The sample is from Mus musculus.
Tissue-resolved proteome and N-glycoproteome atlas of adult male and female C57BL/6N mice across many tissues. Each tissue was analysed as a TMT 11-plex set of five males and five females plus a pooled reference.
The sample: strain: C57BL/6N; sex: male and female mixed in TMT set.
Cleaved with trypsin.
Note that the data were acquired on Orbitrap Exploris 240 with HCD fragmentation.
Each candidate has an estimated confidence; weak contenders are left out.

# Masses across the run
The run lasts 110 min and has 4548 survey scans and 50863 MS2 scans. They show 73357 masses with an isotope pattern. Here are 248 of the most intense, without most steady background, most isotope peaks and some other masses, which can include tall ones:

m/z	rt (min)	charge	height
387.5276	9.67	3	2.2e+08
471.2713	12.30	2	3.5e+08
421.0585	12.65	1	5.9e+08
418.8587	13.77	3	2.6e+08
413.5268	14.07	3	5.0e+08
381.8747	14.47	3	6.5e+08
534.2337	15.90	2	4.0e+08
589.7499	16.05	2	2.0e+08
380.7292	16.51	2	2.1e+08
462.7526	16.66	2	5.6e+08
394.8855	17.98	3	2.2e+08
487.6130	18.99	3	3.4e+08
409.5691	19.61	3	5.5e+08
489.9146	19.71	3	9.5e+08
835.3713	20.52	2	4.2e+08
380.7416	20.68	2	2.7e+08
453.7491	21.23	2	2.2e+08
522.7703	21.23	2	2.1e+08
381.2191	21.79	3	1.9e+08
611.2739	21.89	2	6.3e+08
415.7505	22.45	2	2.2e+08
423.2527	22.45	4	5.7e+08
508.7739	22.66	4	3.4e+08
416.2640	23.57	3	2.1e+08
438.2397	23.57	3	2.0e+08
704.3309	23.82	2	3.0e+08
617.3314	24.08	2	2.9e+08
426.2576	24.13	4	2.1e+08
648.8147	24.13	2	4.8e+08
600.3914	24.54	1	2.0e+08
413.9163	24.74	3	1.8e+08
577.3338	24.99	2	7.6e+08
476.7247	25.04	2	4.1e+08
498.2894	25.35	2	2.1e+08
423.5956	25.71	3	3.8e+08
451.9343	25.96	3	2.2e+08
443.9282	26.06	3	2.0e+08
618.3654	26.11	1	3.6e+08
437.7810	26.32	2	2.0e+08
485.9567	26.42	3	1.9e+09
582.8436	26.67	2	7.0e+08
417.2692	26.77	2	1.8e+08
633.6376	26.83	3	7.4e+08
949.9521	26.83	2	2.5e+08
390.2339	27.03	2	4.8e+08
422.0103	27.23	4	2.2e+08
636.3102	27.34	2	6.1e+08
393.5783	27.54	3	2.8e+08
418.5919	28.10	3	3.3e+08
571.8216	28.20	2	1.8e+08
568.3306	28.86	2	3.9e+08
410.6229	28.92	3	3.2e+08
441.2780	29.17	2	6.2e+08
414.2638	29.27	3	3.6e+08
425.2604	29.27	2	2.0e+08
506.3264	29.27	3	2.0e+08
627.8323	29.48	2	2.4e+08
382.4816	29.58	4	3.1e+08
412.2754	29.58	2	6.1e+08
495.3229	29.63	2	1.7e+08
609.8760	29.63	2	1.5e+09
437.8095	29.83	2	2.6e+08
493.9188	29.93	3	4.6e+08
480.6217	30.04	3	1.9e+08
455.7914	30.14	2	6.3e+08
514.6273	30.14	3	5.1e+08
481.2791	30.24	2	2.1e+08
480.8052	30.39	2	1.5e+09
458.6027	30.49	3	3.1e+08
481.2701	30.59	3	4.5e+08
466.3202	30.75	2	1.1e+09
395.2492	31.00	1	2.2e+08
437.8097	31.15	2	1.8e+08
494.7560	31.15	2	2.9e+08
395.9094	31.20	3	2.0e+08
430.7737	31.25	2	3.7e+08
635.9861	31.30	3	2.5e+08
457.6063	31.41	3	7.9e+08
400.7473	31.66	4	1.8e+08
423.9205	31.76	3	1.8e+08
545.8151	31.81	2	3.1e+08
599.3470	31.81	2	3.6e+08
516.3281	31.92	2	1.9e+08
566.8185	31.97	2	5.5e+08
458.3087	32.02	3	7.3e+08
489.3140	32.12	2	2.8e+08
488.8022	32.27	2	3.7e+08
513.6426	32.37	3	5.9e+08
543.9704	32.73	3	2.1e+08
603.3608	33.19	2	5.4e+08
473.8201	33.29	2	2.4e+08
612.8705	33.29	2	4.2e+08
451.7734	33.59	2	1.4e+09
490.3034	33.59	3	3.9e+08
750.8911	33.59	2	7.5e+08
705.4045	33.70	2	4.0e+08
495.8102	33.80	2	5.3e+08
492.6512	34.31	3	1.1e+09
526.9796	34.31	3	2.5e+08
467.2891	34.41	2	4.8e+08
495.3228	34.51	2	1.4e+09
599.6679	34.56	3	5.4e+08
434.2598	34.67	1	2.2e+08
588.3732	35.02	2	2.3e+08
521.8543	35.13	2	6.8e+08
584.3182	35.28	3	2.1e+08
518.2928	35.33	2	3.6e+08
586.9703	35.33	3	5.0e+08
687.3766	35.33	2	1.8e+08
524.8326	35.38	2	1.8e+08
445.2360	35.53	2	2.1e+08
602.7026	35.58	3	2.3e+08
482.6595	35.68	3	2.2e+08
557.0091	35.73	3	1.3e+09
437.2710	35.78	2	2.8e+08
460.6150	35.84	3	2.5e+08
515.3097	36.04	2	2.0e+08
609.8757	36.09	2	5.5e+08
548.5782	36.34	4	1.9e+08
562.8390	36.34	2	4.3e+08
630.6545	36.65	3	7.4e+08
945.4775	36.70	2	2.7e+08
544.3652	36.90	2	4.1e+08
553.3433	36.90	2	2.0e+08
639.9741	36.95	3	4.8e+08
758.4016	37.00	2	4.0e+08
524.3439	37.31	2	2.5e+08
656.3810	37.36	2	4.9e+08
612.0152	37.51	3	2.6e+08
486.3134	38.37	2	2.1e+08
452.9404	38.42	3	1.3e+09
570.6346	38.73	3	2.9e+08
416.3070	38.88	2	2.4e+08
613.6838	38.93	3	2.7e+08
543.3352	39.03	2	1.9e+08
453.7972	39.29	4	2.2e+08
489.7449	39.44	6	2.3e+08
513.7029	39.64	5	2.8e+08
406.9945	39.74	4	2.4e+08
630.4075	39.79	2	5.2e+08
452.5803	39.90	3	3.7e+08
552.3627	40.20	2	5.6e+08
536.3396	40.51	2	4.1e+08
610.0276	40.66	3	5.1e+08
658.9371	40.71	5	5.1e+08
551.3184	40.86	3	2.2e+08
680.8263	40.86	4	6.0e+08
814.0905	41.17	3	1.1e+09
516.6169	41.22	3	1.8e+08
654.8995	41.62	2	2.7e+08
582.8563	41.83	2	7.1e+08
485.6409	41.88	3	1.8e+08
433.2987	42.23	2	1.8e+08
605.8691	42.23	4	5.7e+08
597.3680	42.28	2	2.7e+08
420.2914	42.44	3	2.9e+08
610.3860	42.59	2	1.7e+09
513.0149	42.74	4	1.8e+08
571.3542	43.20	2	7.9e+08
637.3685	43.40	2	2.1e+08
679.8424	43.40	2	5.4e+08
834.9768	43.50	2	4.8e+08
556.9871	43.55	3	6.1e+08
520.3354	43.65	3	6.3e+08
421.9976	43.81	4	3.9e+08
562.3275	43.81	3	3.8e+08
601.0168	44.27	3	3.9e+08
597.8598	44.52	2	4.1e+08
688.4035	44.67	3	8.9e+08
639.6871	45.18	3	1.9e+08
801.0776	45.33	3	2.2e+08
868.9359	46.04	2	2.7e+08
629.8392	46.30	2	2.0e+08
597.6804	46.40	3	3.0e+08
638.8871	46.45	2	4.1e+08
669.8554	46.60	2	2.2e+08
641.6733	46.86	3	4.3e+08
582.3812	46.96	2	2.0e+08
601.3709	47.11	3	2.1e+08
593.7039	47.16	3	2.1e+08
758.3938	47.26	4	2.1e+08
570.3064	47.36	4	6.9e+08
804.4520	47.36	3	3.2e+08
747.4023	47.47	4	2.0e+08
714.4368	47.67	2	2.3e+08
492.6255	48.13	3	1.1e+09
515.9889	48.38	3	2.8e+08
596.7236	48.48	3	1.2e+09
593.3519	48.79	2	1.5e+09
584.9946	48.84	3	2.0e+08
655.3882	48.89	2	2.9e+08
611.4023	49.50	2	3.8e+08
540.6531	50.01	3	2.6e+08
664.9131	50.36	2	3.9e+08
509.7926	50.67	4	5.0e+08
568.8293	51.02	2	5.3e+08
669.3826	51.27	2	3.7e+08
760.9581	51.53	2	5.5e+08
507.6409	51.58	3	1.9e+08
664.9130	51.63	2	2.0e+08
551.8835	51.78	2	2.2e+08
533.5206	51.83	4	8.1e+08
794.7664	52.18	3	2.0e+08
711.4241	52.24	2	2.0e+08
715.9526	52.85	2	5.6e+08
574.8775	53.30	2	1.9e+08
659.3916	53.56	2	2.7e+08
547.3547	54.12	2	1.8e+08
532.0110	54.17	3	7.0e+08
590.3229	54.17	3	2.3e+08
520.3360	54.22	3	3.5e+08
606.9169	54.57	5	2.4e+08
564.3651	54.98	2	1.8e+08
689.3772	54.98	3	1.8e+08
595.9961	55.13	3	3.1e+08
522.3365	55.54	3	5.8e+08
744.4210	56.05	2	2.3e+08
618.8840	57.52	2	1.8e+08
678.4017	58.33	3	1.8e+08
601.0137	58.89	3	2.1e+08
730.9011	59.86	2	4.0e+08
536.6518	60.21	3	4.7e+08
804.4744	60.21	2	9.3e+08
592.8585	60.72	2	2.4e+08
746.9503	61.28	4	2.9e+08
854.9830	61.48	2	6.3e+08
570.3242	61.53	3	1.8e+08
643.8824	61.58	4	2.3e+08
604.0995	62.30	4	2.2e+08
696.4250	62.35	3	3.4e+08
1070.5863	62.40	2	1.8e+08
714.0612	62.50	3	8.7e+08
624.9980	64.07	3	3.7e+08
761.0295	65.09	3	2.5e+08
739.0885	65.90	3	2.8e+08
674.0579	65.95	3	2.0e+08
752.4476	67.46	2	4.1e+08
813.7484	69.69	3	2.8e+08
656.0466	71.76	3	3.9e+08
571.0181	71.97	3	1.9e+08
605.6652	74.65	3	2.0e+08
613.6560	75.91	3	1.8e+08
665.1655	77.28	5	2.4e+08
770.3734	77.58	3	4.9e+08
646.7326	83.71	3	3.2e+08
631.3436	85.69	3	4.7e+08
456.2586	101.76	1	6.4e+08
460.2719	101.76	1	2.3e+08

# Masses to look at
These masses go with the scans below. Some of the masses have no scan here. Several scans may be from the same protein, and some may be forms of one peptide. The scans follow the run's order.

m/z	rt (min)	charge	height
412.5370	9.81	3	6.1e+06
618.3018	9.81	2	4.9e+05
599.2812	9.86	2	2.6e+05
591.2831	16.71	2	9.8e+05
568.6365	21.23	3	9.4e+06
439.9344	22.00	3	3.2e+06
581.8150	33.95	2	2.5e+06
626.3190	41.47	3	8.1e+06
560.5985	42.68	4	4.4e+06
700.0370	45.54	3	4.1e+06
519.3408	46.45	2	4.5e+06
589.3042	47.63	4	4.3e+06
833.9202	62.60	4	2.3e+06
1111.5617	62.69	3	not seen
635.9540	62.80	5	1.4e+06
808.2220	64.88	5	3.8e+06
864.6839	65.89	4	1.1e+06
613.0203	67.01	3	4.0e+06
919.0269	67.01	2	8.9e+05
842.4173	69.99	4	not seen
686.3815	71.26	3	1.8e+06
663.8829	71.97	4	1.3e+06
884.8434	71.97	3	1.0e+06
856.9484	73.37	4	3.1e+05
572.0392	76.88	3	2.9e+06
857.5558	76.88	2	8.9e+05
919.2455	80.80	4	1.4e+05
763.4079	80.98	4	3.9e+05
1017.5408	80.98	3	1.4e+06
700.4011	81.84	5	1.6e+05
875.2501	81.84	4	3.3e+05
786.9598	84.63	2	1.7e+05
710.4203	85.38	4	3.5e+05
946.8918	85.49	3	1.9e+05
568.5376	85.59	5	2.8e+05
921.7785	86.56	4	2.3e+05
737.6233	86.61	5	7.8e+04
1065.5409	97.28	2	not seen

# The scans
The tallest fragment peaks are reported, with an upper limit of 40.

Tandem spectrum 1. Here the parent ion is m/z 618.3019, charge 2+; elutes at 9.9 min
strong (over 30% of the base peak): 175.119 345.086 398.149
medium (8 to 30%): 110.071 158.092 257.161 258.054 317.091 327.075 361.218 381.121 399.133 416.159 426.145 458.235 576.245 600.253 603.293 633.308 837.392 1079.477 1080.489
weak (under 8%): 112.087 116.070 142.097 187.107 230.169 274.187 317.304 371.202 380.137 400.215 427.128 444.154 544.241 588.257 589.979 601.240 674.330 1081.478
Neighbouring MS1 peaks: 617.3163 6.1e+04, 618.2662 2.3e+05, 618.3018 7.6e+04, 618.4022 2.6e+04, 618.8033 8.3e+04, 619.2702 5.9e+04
ID: (+229.16)-GSNDAYHSR, good
From: Cystatin-C (Cst3, P21460)
Assignments:
ion	m/z
y1	175.119
y5	633.308
b4	603.293
b5	674.330
b6	837.392
y1-NH3	158.092
imm. H	110.071
imm. R-NH3	112.087
cleaved tag	230.169

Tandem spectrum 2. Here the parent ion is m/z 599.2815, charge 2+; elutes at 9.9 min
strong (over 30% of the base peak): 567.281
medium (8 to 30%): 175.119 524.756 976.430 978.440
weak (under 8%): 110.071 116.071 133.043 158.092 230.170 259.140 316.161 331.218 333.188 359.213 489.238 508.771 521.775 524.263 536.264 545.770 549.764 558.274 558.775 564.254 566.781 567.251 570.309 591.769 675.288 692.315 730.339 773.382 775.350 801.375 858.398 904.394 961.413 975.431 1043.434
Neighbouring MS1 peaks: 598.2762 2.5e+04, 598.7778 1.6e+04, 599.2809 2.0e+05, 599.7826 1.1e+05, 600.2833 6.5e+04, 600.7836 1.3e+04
ID: (+229.16)-EM(+15.99)QC(+57.02)AGTR, good
From: Complement factor I (Cfi, Q61129)
Assignments:
ion	m/z
y1	175.119
y3	333.188
y5	564.254
y6	692.315
b1	359.213
y1-NH3	158.092
y2-NH3	259.140
y3-NH3	316.161
y6-NH3	675.288
y7-CH4SO	775.350
b3-CH4SO	570.309
b4-CH4SO	730.339
b5-CH4SO	801.375
b6-CH4SO	858.398
a1	331.218
p-CH4SO^2	567.281
imm. C(cam)	133.043
cleaved tag	230.170

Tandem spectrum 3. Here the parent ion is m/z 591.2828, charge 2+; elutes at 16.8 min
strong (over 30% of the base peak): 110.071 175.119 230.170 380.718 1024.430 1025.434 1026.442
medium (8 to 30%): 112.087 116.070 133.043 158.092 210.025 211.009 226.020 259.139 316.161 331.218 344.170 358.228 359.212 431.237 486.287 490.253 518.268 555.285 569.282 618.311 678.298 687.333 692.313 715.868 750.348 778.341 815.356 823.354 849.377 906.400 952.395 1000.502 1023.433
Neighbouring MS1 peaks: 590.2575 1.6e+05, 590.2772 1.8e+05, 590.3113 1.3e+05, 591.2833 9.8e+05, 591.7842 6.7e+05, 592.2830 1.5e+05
Against scan 2, this peptide measures about 16.00 Da lighter. Recurring here: that scan's b1, y1 and y6.
ID: (+229.16)-EMQC(+57.02)AGTR, firm
From: Complement factor I (Cfi, Q61129)
Assignments:
ion	m/z
y1	175.119
y6	692.313
y7	823.354
b1	359.212
b2	490.253
b3	618.311
b4	778.341
b5	849.377
b6	906.400
y1-NH3	158.092
y2-NH3	259.139
y3-NH3	316.161
a1	331.218
a4	750.348
imm. R-NH3	112.087
imm. C(cam)	133.043
cleaved tag	230.170

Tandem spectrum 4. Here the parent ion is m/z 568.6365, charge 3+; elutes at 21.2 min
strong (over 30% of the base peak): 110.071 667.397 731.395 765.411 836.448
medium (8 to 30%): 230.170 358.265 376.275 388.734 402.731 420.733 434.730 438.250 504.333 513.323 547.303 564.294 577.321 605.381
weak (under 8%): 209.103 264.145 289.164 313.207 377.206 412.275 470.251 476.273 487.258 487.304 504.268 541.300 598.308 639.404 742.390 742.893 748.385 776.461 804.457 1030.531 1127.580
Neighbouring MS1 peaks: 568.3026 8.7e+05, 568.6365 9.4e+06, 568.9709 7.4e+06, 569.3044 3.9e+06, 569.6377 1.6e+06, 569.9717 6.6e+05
ID: unassigned

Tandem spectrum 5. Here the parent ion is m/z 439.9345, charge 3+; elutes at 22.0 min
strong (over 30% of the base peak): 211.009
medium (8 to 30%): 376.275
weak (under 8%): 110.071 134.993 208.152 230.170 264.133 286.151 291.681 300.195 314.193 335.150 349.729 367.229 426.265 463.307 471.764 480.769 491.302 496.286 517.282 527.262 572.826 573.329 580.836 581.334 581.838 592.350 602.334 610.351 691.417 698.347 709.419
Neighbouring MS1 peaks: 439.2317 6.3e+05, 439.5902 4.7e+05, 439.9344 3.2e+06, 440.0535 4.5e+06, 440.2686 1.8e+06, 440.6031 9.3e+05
ID: (+229.16)-RGPSVTDK(+229.16), firm
From: Peptidyl-prolyl cis-trans isomerase C (Ppic, P30412)
Assignments:
ion	m/z
y1	376.275
y2	491.302
y3	592.350
y4	691.417
b4^2	314.193
b7^2	471.764
b2-NH3	426.265
b4-NH3	610.351
b5-NH3	709.419
cleaved tag	230.170

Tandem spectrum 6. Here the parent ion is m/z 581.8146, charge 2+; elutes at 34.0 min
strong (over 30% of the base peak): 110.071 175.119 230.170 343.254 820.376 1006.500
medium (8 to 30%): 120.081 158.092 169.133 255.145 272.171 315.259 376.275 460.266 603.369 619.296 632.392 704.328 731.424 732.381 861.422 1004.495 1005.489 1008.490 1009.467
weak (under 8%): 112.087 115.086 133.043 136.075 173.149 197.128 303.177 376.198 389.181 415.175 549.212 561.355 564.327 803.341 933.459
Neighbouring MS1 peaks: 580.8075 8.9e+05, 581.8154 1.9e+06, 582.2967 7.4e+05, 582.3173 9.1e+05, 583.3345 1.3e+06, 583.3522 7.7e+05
ID: (+229.16)-LPYQC(+57.02)PR, firm
From: Complement factor I (Cfi, Q61129)
Assignments:
ion	m/z
y1	175.119
y2	272.171
y6	820.376
b1	343.254
b3	603.369
b4	731.424
y1-NH3	158.092
y2-NH3	255.145
y3-NH3	415.175
a1	315.259
int. PYQ	389.181
int. PYQC(+57.02)	549.212
imm. R-NH3	112.087
imm. C(cam)	133.043
imm. Y	136.075
cleaved tag	230.170

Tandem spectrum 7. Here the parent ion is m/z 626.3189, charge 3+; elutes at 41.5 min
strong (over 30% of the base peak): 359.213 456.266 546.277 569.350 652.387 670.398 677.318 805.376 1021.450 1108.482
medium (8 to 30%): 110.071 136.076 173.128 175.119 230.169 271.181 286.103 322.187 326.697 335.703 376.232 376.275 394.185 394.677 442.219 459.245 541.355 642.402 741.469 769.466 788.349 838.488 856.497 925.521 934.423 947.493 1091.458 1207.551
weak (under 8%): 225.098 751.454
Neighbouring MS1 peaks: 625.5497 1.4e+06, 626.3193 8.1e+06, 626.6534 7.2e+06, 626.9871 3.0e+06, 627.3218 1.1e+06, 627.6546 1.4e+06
ID: (+229.16)-EPITVSSEQMSHFR, firm
From: Carbonic anhydrase 2 (Ca2, P00920)
Assignments:
ion	m/z
y1	175.119
y2	322.187
y3	459.245
y4	546.277
y5	677.318
y6	805.376
y7	934.423
y8	1021.450
y9	1108.482
y10	1207.551
b1	359.213
b2	456.266
b3	569.350
b4	670.398
b5	769.466
b6	856.497
y3-NH3	442.219
y6-NH3	788.349
y6-H2O^2	394.185
y6-NH3^2	394.677
y9-NH3	1091.458
b4-H2O	652.387
b5-H2O	751.454
b6-H2O	838.488
b7-H2O	925.521
a3	541.355
a4	642.402
a5	741.469
int. SH	225.098
imm. H	110.071
cleaved tag	230.169

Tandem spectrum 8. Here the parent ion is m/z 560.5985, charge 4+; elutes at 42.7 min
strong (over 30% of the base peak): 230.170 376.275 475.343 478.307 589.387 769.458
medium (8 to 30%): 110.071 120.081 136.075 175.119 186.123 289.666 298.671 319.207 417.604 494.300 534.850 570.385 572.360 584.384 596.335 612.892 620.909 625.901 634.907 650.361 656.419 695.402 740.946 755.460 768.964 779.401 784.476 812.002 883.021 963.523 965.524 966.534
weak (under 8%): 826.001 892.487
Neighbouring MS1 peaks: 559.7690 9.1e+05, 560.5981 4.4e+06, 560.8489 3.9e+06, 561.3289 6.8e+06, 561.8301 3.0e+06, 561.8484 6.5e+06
ID: (+229.16)-RK(+229.16)PDIVTPN(+0.98)GLNVK(+229.16), good
From: Glycogen [starch] synthase, muscle (Gys1, Q9Z1E4)
Assignments:
ion	m/z
y1	376.275
y2	475.343
y3	589.387
b4^2	478.307
b4^3	319.207
b5^2	534.850
b6^2	584.384
b7^2	634.907
b9^2	740.946
b9^3	494.300
b10^2	769.458
b11^2	826.001
b12^2	883.021
y3-NH3	572.360
b7-H2O^2	625.901
cleaved tag	230.170

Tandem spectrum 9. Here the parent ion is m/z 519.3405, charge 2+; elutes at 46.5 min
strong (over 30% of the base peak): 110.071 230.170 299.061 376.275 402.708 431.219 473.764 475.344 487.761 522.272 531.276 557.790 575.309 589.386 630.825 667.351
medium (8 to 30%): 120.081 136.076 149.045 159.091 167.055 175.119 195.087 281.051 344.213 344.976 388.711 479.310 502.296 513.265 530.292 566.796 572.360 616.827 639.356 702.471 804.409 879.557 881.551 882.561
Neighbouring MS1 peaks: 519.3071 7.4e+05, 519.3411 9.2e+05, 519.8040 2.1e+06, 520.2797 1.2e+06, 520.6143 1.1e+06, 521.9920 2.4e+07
ID: no peptide assigned

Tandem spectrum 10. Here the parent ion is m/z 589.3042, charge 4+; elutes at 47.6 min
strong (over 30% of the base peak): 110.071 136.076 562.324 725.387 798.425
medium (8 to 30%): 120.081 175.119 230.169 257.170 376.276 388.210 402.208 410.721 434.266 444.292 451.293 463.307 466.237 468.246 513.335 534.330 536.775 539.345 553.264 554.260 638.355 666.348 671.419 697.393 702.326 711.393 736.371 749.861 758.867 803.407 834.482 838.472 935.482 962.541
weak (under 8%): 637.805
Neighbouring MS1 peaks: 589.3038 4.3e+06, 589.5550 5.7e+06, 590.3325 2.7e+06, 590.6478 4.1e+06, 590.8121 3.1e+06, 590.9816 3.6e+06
ID: (+229.16)-GFQYILESDHHSGDYK(+229.16), good
From: Beta-crystallin A4 (Cryba4, Q9JJV0)
Assignments:
ion	m/z
y1	376.276
y2	539.345
y4	711.393
y5	798.425
y6	935.482
y6^2	468.246
y7^2	536.775
y9^2	637.805
y10^2	702.326
y11^2	758.867
b2	434.266
b3	562.324
b4	725.387
b5	838.472
y11-H2O^2	749.861
a3	534.330
a4	697.393
imm. H	110.071
imm. F	120.081
imm. Y	136.076

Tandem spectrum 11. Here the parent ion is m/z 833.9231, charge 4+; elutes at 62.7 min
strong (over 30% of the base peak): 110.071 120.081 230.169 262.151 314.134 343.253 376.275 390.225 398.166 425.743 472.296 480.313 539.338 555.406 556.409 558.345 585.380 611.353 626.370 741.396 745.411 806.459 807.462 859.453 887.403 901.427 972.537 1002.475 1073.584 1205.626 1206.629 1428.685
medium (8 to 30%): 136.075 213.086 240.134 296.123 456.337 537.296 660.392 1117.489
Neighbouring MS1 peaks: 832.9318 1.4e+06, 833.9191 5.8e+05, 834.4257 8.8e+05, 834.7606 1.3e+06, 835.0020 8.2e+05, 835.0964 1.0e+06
ID: (+229.16)-TLNFNEEGDAEEAMVDNWRPAQPLK(+229.16), tentative
From: Carbonic anhydrase 2 (Ca2, P00920), if the peptide is right
Assignments:
ion	m/z
y1	376.275
b3	558.345
imm. F	120.081
cleaved tag	230.169

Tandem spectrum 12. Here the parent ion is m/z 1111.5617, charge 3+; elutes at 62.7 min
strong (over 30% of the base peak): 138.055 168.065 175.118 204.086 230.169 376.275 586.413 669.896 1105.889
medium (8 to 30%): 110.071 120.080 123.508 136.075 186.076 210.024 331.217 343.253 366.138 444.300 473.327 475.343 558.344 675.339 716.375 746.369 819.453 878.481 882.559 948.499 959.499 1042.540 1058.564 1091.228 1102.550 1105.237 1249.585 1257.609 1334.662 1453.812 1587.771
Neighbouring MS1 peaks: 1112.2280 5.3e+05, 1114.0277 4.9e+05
ID: (+229.16)-TLNFNEEGDAEEAMVDNWRPAQPLK(+229.16), good
From: Carbonic anhydrase 2 (Ca2, P00920)
Assignments:
ion	m/z
y1	376.275
y3	586.413
y6	882.559
y9^2	669.896
y10	1453.812
y16^2	1042.540
y20^2	1257.609
b1	331.217
b2	444.300
b3	558.344
b5	819.453
b6	948.499
b9	1249.585
p-NH3^3	1105.889
imm. F	120.080
cleaved tag	230.169

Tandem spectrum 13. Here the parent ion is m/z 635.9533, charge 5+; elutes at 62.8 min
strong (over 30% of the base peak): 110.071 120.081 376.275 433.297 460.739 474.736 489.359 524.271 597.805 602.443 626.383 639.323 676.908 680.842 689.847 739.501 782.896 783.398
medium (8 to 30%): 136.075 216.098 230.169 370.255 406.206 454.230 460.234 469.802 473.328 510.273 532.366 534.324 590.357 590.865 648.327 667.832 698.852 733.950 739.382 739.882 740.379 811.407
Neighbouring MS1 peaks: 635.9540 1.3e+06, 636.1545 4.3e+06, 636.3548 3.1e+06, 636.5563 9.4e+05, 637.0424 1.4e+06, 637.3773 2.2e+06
ID: (+229.16)-AAAHC(+57.02)AHVFTTVSQITAIEAQHLLK(+229.16), firm
From: Glycogen [starch] synthase, muscle (Gys1, Q9Z1E4)
Assignments:
ion	m/z
y1	376.275
y2	489.359
y3	602.443
y4	739.501
y4^2	370.255
y6^2	469.802
y7^2	534.324
y8^2	590.865
y9^2	626.383
y10^2	676.908
b6	811.407
b6^2	406.206
b7^2	474.736
b8^2	524.271
b9^2	597.805
b10^2	648.327
b11^2	698.852
b10-H2O^2	639.323
b11-H2O^2	689.847
b12-H2O^2	739.382
b13-H2O^2	782.896
int. SQ	216.098
imm. H	110.071
imm. F	120.081
cleaved tag	230.169
b12-H2O^2 isotope	739.882
b12-H2O^2 2nd isotope	740.379
b13-H2O^2 isotope	783.398

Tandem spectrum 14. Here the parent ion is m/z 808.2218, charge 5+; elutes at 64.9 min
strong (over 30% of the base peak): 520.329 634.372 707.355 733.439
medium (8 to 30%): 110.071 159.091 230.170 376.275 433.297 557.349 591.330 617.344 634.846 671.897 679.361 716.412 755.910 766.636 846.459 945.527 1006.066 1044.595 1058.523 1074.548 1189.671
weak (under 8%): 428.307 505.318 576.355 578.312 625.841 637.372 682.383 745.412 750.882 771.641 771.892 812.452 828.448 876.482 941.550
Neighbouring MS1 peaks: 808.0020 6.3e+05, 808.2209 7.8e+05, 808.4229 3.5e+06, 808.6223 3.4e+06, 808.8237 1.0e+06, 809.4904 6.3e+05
ID: (+229.16)-VLDGMTVVHSIELQATDGHDRPLTDC(+57.02)TIVNSGK(+229.16), good
From: Peptidyl-prolyl cis-trans isomerase C (Ppic, P30412)
Assignments:
ion	m/z
y1	376.275
y2	433.297
y3	520.329
y4	634.372
y5	733.439
b3	557.349
b5	745.412
b6	846.459
b7	945.527
b8	1044.595
b9^2	591.330
b10^2	634.846
b12^2	755.910
b13^2	812.452
b14^2	876.482
y4-NH3	617.344
y5-NH3	716.412
b6-H2O	828.448
b10-H2O^2	625.841
b11-H2O^2	682.383
imm. H	110.071
cleaved tag	230.170

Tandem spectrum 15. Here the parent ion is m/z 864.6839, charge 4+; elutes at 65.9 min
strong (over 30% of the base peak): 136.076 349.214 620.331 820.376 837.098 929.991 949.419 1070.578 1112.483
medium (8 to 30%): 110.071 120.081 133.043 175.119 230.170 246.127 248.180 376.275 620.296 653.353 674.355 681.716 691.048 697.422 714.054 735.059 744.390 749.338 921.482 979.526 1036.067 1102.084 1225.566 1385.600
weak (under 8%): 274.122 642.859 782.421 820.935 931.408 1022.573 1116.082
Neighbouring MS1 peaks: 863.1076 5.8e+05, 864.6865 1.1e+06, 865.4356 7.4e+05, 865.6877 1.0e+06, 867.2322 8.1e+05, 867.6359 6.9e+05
ID: (+229.16)-RVPDITEC(+57.02)K(+229.16)EGDVLC(+57.02)IYEAEMQWR, good
From: NADH dehydrogenase [ubiquinone] 1 beta subcomplex subunit 10 (Ndufb10, Q9DCS9)
Assignments:
ion	m/z
y1	175.119
y4	620.296
y5	749.338
y6	820.376
y7	949.419
y8	1112.483
y9	1225.566
y10	1385.600
b4	697.422
b4^2	349.214
b12^2	929.991
b12^3	620.331
b13^2	979.526
b13^3	653.353
b14^2	1036.067
b14^3	691.048
b15^2	1116.082
b15^3	744.390
y7-H2O	931.408
b12-NH3^2	921.482
int. LC(+57.02)-CO	246.127
int. LC(+57.02)	274.122
imm. C(cam)	133.043
imm. Y	136.076
cleaved tag	230.170

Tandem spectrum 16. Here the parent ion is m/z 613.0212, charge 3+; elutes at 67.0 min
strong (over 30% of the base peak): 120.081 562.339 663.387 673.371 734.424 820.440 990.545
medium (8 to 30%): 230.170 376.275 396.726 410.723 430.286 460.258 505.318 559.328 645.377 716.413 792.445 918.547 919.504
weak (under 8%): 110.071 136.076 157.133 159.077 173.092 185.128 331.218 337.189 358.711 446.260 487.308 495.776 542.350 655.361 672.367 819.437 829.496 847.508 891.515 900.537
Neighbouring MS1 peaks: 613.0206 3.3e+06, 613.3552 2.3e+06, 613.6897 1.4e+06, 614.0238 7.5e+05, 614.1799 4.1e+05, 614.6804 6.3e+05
ID: (+229.16)-TVENFVALATGEK(+229.16), firm
From: Peptidyl-prolyl cis-trans isomerase C (Ppic, P30412)
Assignments:
ion	m/z
y1	376.275
y2	505.318
y3	562.339
y4	663.387
y5	734.424
y6	847.508
y7	918.547
b1	331.218
b2	430.286
b3	559.328
b4	673.371
b5	820.440
b6	919.504
b7	990.545
y2-H2O	487.308
y4-H2O	645.377
y5-H2O	716.413
y5-H2O^2	358.711
y6-H2O	829.496
y7-H2O	900.537
b4-H2O	655.361
a5	792.445
a6	891.515
int. AL-CO	157.133
int. TG	159.077
int. AT	173.092
int. AL	185.128
imm. F	120.081
cleaved tag	230.170

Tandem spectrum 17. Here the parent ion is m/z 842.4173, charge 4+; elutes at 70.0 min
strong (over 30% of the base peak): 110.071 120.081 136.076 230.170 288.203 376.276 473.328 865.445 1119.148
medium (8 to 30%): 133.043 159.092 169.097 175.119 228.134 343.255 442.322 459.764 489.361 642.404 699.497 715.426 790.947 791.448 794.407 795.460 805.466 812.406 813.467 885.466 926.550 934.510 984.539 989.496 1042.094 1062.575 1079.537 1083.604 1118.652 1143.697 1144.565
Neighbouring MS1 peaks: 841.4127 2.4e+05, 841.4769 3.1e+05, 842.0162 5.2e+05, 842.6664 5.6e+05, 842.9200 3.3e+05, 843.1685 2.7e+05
ID: (+229.16)-YLC(+57.02)AGAVDFYNNLENFNVDK(+229.16)EAGER, good
From: Glycogen [starch] synthase, muscle (Gys1, Q9Z1E4)
Assignments:
ion	m/z
y1	175.119
y6^2	459.764
y15^2	989.496
y17^2	1144.565
b5	794.407
b6	865.445
b8	1079.537
int. GAV	228.134
imm. F	120.081
imm. C(cam)	133.043
imm. Y	136.076
cleaved tag	230.170

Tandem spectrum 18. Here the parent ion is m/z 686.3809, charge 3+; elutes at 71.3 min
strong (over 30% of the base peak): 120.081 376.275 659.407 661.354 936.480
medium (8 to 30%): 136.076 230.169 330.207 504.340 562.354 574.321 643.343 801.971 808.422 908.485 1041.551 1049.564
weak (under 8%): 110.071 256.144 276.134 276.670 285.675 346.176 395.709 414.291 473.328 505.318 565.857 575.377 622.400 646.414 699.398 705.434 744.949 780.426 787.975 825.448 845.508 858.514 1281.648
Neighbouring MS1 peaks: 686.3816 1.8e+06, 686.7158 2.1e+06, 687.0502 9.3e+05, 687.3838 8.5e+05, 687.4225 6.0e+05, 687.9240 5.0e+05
ID: (+229.16)-ALC(+57.02)SFQIYSVPWK(+229.16), firm
From: Cystatin-C (Cst3, P21460)
Assignments:
ion	m/z
y1	376.275
y2	562.354
y3	659.407
y3^2	330.207
y5	845.508
b2	414.291
b3	574.321
b4	661.354
b5	808.422
b6	936.480
b7	1049.564
b4-H2O	643.343
b9-H2O	1281.648
a5	780.426
a6	908.485
int. FQ	276.134
imm. F	120.081
imm. Y	136.076
cleaved tag	230.169

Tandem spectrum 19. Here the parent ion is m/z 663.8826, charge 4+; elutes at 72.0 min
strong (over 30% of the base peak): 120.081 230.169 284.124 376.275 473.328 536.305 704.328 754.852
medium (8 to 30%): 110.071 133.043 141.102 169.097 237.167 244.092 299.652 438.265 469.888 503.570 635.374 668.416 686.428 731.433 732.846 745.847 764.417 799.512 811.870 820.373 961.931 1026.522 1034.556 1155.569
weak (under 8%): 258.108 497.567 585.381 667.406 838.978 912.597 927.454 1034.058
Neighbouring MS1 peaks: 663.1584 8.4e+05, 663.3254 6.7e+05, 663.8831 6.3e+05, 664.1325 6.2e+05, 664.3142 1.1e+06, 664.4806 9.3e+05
ID: (+229.16)-EILTLLQGVHQGTGFQDIPK(+229.16), firm
From: Translin (Tsn, Q62348)
Assignments:
ion	m/z
y1	376.275
y2	473.328
y2^2	237.167
b3	585.381
b4	686.428
b5	799.512
b6	912.597
b10^2	667.406
b11^2	731.433
b14^2	838.978
b17^2	1034.058
b4-H2O	668.416
int. QD	244.092
imm. H	110.071
imm. F	120.081
cleaved tag	230.169
b17^2 isotope	1034.556

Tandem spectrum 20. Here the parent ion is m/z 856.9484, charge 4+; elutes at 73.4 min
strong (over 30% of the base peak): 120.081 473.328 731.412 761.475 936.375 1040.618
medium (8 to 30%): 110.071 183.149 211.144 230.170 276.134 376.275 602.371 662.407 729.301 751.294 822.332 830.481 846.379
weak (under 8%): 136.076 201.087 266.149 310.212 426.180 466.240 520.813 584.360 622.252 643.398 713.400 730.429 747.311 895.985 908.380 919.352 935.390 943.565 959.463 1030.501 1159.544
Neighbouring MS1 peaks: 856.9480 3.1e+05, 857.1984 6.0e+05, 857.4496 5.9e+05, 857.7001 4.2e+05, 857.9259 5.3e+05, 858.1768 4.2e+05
ID: (+229.16)-LSVNSVTAGDYSRPLHISTFINELDSGFR, tentative
From: Translin (Tsn, Q62348), if the peptide is right
Assignments:
ion	m/z
y4	466.240
b4	643.398
b5	730.429
b5-NH3	713.400
imm. H	110.071
imm. F	120.081
imm. Y	136.076
cleaved tag	230.170

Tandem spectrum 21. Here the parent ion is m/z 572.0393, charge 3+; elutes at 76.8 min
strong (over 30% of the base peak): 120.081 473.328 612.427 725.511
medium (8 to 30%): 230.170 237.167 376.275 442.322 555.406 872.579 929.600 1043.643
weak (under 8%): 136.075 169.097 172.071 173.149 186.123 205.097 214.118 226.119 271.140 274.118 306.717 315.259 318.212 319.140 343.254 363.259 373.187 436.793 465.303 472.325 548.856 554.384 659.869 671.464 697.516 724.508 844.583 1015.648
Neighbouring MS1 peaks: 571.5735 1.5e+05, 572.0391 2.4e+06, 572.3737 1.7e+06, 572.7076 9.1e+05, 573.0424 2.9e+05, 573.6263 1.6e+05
ID: (+229.16)-IVIGLFGNVVPK(+229.16), firm
From: Peptidyl-prolyl cis-trans isomerase C (Ppic, P30412)
Assignments:
ion	m/z
y1	376.275
y2	473.328
y2^2	237.167
y4	671.464
b1	343.254
b2	442.322
b3	555.406
b4	612.427
b5	725.511
b6	872.579
b7	929.600
b8	1043.643
y3-H2O	554.384
a1	315.259
a5	697.516
a6	844.583
a8	1015.648
int. GN	172.071
int. NV-CO	186.123
int. FG	205.097
int. NV	214.118
int. GNV	271.140
int. FGN	319.140
imm. F	120.081
cleaved tag	230.170

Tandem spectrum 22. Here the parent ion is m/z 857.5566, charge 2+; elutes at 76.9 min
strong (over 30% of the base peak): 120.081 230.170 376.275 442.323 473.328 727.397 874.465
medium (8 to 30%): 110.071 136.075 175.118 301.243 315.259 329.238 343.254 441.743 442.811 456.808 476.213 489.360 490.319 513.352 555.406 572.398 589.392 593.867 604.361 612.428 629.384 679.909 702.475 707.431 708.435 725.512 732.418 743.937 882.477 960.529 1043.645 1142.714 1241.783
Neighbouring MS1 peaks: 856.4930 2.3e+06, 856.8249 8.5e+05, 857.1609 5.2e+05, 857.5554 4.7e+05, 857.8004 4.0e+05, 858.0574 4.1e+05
The same neutral mass as scan 21, at another charge and at about the same time. Recurring here: scan 21's b1, b2, b3, b4, b5, b8, y1 and y2.
ID: (+229.16)-IVIGLFGNVVPK(+229.16), firm
From: Peptidyl-prolyl cis-trans isomerase C (Ppic, P30412)
Assignments:
ion	m/z
y1	376.275
y2	473.328
y3	572.398
b1	343.254
b2	442.323
b3	555.406
b4	612.428
b5	725.512
b8	1043.645
b9	1142.714
b10	1241.783
a1	315.259
imm. F	120.081
cleaved tag	230.170

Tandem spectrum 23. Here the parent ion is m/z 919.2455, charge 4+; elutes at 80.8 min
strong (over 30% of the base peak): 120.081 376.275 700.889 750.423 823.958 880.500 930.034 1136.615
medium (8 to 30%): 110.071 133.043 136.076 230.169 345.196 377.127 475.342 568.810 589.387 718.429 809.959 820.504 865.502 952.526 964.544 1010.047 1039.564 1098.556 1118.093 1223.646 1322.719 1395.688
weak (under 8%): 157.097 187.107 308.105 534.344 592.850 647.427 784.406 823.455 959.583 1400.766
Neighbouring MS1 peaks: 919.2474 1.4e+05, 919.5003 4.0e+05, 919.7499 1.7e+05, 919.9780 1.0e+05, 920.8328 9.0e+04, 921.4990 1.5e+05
ID: (+229.16)-LRPLSYPQTDVFLVC(+57.02)FSVVSPSSFENVK(+229.16), firm
From: Cell division control protein 42 homolog (Cdc42, P60766)
Assignments:
ion	m/z
y1	376.275
y2	475.342
y3	589.387
y4	718.429
y5	865.502
y6	952.526
y7	1039.564
y8	1136.615
y8^2	568.810
y9	1223.646
y10	1322.719
b6	959.583
b8^2	592.850
b10	1400.766
b10^2	700.889
b11^2	750.423
b12^2	823.958
b13^2	880.500
b14^2	930.034
b15^2	1010.047
b17-H2O^2	1118.093
int. SV	187.107
int. C(+57.02)F	308.105
imm. F	120.081
imm. C(cam)	133.043
imm. Y	136.076
cleaved tag	230.169

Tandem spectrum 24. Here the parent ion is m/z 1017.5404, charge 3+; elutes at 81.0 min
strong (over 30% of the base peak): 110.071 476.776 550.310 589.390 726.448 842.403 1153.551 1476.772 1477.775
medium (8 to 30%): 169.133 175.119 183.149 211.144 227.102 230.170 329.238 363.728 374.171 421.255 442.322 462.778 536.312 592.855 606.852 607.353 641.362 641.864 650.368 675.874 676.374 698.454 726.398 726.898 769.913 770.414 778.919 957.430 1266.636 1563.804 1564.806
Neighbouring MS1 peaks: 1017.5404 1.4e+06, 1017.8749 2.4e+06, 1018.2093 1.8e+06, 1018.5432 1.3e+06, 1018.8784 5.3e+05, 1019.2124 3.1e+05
ID: (+229.16)-VIFHPEFLSSTSPLLPVDYEEFVR, firm
From: Glycogen [starch] synthase, muscle (Gys1, Q9Z1E4)
Assignments:
ion	m/z
y1	175.119
y3	421.255
y6	842.403
y7	957.430
y9	1153.551
y10	1266.636
y12	1476.772
y13	1563.804
b1	329.238
b2	442.322
b3	589.390
b4	726.448
b4^2	363.728
b6^2	476.776
b7^2	550.310
b8^2	606.852
b9^2	650.368
b9-H2O^2	641.362
b12-H2O^2	778.919
a4	698.454
int. PL-CO	183.149
int. PL	211.144
int. PE	227.102
int. PEF	374.171
imm. H	110.071
cleaved tag	230.170
b8^2 isotope	607.353
b9-H2O^2 isotope	641.864
y12 isotope	1477.775
y13 isotope	1564.806

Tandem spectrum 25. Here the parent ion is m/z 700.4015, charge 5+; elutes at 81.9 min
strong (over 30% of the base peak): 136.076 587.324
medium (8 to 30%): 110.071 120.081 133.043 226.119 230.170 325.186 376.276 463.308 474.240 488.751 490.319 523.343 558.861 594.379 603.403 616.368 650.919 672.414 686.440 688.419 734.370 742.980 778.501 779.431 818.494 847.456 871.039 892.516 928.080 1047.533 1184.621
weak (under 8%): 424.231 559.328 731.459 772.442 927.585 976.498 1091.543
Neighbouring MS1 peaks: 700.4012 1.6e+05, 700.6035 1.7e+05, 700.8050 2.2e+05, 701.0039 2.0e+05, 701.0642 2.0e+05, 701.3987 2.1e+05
ID: (+229.16)-MSASQLEALC(+57.02)PQVINAALALAAK(+229.16)PQSK(+229.16), firm
From: Catenin alpha-1 (Ctnna1, P26231)
Assignments:
ion	m/z
y1	376.276
y2	463.308
y4	688.419
y5^2	523.343
y6^2	558.861
y7^2	594.379
y8^2	650.919
y9^2	686.440
y10^2	742.980
y11^2	778.501
y13^2	871.039
y14^2	927.585
b5	734.370
b6	847.456
b7	976.498
b8	1047.533
int. PQV	325.186
imm. C(cam)	133.043
cleaved tag	230.170
y14^2 isotope	928.080
Further peaks fit a co-eluting peptide: (+229.16)-MLAAYLYEVSQLK(+229.16)N [z=3] - y2 490.319, y3 603.403, b4 616.368, y4 731.459, b5 779.431, y5 818.494, b6 892.516, b8 1184.621

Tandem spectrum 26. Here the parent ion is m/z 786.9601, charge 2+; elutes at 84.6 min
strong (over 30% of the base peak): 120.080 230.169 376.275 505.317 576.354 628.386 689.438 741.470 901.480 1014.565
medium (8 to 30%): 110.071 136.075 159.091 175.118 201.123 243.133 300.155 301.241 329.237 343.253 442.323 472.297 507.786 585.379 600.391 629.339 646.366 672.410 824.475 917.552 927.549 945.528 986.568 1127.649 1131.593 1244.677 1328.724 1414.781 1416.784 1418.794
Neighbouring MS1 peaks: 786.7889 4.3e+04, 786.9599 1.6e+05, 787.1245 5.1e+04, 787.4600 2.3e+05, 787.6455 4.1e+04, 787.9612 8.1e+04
ID: (+229.16)-VLGELWPLFGGR, firm
From: ATP-binding cassette sub-family D member 3 (Abcd3, P55096)
Assignments:
ion	m/z
y1	175.118
y6	646.366
y8	945.528
y10	1131.593
y11	1244.677
b1	329.237
b2	442.323
b4	628.386
b5	741.470
b6	927.549
y6-NH3	629.339
a1	301.241
a4	600.391
int. LGE	300.155
imm. F	120.080
imm. W	159.091
cleaved tag	230.169
Further peaks fit a co-eluting peptide: (+229.16)-LELSDNIISGGLEVLAEK(+229.16) [z=3] - y1 376.275, b2 472.297, y2 505.317, y3 576.354, b3 585.379, b4 672.410, y4 689.438, b6 901.480, y6 917.552, b7 1014.565, b8 1127.649, b11 1328.724

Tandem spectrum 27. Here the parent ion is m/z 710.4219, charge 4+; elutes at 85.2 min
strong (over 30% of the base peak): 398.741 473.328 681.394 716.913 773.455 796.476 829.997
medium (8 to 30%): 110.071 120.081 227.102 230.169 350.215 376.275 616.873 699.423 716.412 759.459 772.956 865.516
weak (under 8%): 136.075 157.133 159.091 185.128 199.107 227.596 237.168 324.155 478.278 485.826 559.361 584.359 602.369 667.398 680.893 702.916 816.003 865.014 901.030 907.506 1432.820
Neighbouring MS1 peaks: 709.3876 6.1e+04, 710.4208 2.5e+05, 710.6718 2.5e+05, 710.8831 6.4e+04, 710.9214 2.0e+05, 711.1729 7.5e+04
ID: (+229.16)-GLK(+229.16)NVFDEAILAALEPPEPK(+229.16), firm
From: Cell division control protein 42 homolog (Cdc42, P60766)
Assignments:
ion	m/z
y1	376.275
y2	473.328
y2^2	237.168
y3	602.369
y4	699.423
y4^2	350.215
y5	796.476
y5^2	398.741
b5^2	485.826
b6^2	559.361
b7^2	616.873
b8^2	681.394
b9	1432.820
b9^2	716.913
b10^2	773.455
b11^2	829.997
b12^2	865.516
b13^2	901.030
y3-H2O	584.359
y6-H2O	907.506
int. AI-CO	157.133
int. AI	185.128
int. EP-CO	199.107
int. EP	227.102
int. EPP	324.155
imm. F	120.081
cleaved tag	230.169

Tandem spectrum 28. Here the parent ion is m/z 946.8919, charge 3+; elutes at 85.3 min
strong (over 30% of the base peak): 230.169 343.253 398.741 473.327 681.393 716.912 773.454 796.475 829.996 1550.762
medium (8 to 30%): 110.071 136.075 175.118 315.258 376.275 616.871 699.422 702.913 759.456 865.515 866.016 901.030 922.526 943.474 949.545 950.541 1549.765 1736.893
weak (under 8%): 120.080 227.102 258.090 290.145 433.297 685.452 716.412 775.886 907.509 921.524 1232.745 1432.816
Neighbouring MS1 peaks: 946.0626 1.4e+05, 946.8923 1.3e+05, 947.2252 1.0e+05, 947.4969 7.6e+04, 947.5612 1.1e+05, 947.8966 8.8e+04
Same neutral mass as scan 27, in a different charge state and at about the same time. Shared peaks include scan 27's b11^2, b12^2, b13^2, y1, y2, y4, y5 and y5^2.
ID: (+229.16)-GLK(+229.16)NVFDEAILAALEPPEPK(+229.16), firm
From: Cell division control protein 42 homolog (Cdc42, P60766)
Assignments:
ion	m/z
y1	376.275
y2	473.327
y4	699.422
y5	796.475
y5^2	398.741
b7	1232.745
b7^2	616.871
b8^2	681.393
b9	1432.816
b9^2	716.912
b10^2	773.454
b11^2	829.996
b12^2	865.515
b13^2	901.030
y6-H2O	907.509
int. EP	227.102
imm. F	120.080
cleaved tag	230.169
b12^2 isotope	866.016

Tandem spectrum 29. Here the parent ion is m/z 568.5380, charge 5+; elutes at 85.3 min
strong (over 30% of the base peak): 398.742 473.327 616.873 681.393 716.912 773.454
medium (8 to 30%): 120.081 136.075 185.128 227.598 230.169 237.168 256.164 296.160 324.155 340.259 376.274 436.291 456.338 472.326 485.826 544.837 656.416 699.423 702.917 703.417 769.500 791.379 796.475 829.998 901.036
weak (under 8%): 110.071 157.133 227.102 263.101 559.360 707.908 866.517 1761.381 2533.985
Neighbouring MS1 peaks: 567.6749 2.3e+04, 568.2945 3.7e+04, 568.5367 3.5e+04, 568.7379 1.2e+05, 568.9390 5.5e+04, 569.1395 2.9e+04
Same neutral mass as scan 28, at another charge and at about the same time. Shared peaks include that scan's b10^2, b11^2, b13^2, y1, y2, y4, y5 and y5^2.
ID: (+229.16)-GLK(+229.16)NVFDEAILAALEPPEPK(+229.16), firm
From: Cell division control protein 42 homolog (Cdc42, P60766)
Assignments:
ion	m/z
y1	376.274
y2	473.327
y2^2	237.168
y4	699.423
y5	796.475
y5^2	398.742
b4^2	436.291
b5^2	485.826
b6^2	559.360
b7^2	616.873
b8^2	681.393
b9^2	716.912
b10^2	773.454
b11^2	829.998
b13^2	901.036
b9-H2O^2	707.908
int. AI-CO	157.133
int. AI	185.128
int. EP	227.102
int. LAA	256.164
int. FD	263.101
int. EPP	324.155
imm. F	120.081
cleaved tag	230.169

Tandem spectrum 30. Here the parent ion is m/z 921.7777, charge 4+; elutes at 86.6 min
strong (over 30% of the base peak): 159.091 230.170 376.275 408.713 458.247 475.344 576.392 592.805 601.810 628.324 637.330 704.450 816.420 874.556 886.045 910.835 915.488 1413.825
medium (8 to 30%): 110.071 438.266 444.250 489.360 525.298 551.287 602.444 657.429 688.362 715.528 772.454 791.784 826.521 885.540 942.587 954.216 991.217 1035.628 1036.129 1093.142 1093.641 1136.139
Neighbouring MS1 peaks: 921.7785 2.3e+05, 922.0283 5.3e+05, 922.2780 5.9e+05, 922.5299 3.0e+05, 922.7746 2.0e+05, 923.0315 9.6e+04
ID: (+229.16)-AHSYQVWTALLDWLK(+229.16)PNSQLGIQTVK(+229.16), firm
From: Complement factor I (Cfi, Q61129)
Assignments:
ion	m/z
y1	376.275
y2	475.344
y3	576.392
y4	704.450
y6	874.556
y11	1413.825
y12^2	886.045
y13^2	942.587
y14^2	1035.628
y15^2	1093.142
b2	438.266
b3	525.298
b4	688.362
b5	816.420
b5^2	408.713
b6	915.488
b6^2	458.247
b7^2	551.287
b8^2	601.810
b9^2	637.330
b15^2	1136.139
b8-H2O^2	592.805
b9-H2O^2	628.324
int. WLK(+229.16)	657.429
int. DWLK(+229.16)	772.454
imm. H	110.071
imm. W	159.091
cleaved tag	230.170
y14^2 isotope	1036.129
y15^2 isotope	1093.641

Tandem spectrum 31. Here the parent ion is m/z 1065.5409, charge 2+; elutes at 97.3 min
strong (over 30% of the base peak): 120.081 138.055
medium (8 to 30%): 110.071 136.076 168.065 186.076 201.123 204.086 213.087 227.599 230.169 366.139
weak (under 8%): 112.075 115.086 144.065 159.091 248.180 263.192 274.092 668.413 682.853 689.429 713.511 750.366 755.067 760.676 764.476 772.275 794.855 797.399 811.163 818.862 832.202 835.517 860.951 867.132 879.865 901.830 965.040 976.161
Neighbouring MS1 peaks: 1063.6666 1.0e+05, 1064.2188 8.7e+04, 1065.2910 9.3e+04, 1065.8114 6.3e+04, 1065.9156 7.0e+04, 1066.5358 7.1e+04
ID: unassigned

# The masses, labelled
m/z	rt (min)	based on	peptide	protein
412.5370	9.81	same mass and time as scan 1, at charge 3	(+229.16)-GSNDAYHSR	Cst3
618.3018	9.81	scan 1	(+229.16)-GSNDAYHSR	Cst3
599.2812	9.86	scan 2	(+229.16)-EM(+15.99)QC(+57.02)AGTR	Cfi
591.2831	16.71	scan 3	(+229.16)-EMQC(+57.02)AGTR	Cfi
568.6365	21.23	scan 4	no label	-
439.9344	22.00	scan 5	(+229.16)-RGPSVTDK(+229.16)	Ppic
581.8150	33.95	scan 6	(+229.16)-LPYQC(+57.02)PR	Cfi
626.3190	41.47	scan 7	(+229.16)-EPITVSSEQMSHFR	Ca2
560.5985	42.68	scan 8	(+229.16)-RK(+229.16)PDIVTPN(+0.98)GLNVK(+229.16)	Gys1
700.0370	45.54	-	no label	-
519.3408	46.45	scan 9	no label	-
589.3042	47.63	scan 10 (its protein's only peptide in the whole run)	(+229.16)-GFQYILESDHHSGDYK(+229.16)	Cryba4 (rests on one peptide)
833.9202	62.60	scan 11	(+229.16)-TLNFNEEGDAEEAMVDNWRPAQPLK(+229.16) (uncertain)	Ca2, if the peptide is right
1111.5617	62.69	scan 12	(+229.16)-TLNFNEEGDAEEAMVDNWRPAQPLK(+229.16)	Ca2
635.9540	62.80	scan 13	(+229.16)-AAAHC(+57.02)AHVFTTVSQITAIEAQHLLK(+229.16)	Gys1
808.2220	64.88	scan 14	(+229.16)-VLDGMTVVHSIELQATDGHDRPLTDC(+57.02)TIVNSGK(+229.16)	Ppic
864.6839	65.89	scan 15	(+229.16)-RVPDITEC(+57.02)K(+229.16)EGDVLC(+57.02)IYEAEMQWR	Ndufb10
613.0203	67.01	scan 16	(+229.16)-TVENFVALATGEK(+229.16)	Ppic
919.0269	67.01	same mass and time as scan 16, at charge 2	(+229.16)-TVENFVALATGEK(+229.16)	Ppic
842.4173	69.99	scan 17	(+229.16)-YLC(+57.02)AGAVDFYNNLENFNVDK(+229.16)EAGER	Gys1
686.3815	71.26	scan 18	(+229.16)-ALC(+57.02)SFQIYSVPWK(+229.16)	Cst3
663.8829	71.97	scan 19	(+229.16)-EILTLLQGVHQGTGFQDIPK(+229.16)	Tsn
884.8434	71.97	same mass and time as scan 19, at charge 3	(+229.16)-EILTLLQGVHQGTGFQDIPK(+229.16)	Tsn
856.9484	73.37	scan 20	(+229.16)-LSVNSVTAGDYSRPLHISTFINELDSGFR (uncertain)	Tsn, if the peptide is right
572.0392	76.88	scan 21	(+229.16)-IVIGLFGNVVPK(+229.16)	Ppic
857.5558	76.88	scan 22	(+229.16)-IVIGLFGNVVPK(+229.16)	Ppic
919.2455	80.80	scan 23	(+229.16)-LRPLSYPQTDVFLVC(+57.02)FSVVSPSSFENVK(+229.16)	Cdc42
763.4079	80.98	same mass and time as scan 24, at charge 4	(+229.16)-VIFHPEFLSSTSPLLPVDYEEFVR	Gys1
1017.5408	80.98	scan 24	(+229.16)-VIFHPEFLSSTSPLLPVDYEEFVR	Gys1
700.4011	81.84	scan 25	(+229.16)-MSASQLEALC(+57.02)PQVINAALALAAK(+229.16)PQSK(+229.16)	Ctnna1
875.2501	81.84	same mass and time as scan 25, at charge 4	(+229.16)-MSASQLEALC(+57.02)PQVINAALALAAK(+229.16)PQSK(+229.16)	Ctnna1
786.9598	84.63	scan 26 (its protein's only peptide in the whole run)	(+229.16)-VLGELWPLFGGR	Abcd3 (rests on one peptide)
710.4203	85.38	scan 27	(+229.16)-GLK(+229.16)NVFDEAILAALEPPEPK(+229.16)	Cdc42
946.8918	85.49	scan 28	(+229.16)-GLK(+229.16)NVFDEAILAALEPPEPK(+229.16)	Cdc42
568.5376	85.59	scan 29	(+229.16)-GLK(+229.16)NVFDEAILAALEPPEPK(+229.16)	Cdc42
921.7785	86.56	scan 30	(+229.16)-AHSYQVWTALLDWLK(+229.16)PNSQLGIQTVK(+229.16)	Cfi
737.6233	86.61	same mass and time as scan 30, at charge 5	(+229.16)-AHSYQVWTALLDWLK(+229.16)PNSQLGIQTVK(+229.16)	Cfi
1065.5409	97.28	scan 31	no label	-

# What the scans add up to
- Scans 1 and 18: 2 peptides of Cystatin-C (Cst3, P21460). These scans cover residues 57-65 and 115-127 of its 140 residues.
- Scans 2, 3, 6 and 30: 3 peptides of Complement factor I (Cfi, Q61129). These scans cover residues 66-72, 408-433 and 527-534 of its 603 residues.
- Scans 5, 14, 16, 21 and 22: 4 peptides of Peptidyl-prolyl cis-trans isomerase C (Ppic, P30412). These scans cover residues 32-39, 54-78 and 166-198 of its 212 residues.
- Scans 7 and 12: 2 peptides of Carbonic anhydrase 2 (Ca2, P00920). These scans cover residues 213-251 of its 260 residues. Scan 11 may belong here too.
- Scans 8, 13, 17 and 24: 4 peptides of Glycogen [starch] synthase, muscle (Gys1, Q9Z1E4). These scans cover residues 212-236, 247-285 and 475-498 of its 738 residues.
- Scans 23, 27, 28 and 29: 2 peptides of Cell division control protein 42 homolog (Cdc42, P60766). These scans cover residues 67-94 and 164-183 of its 191 residues.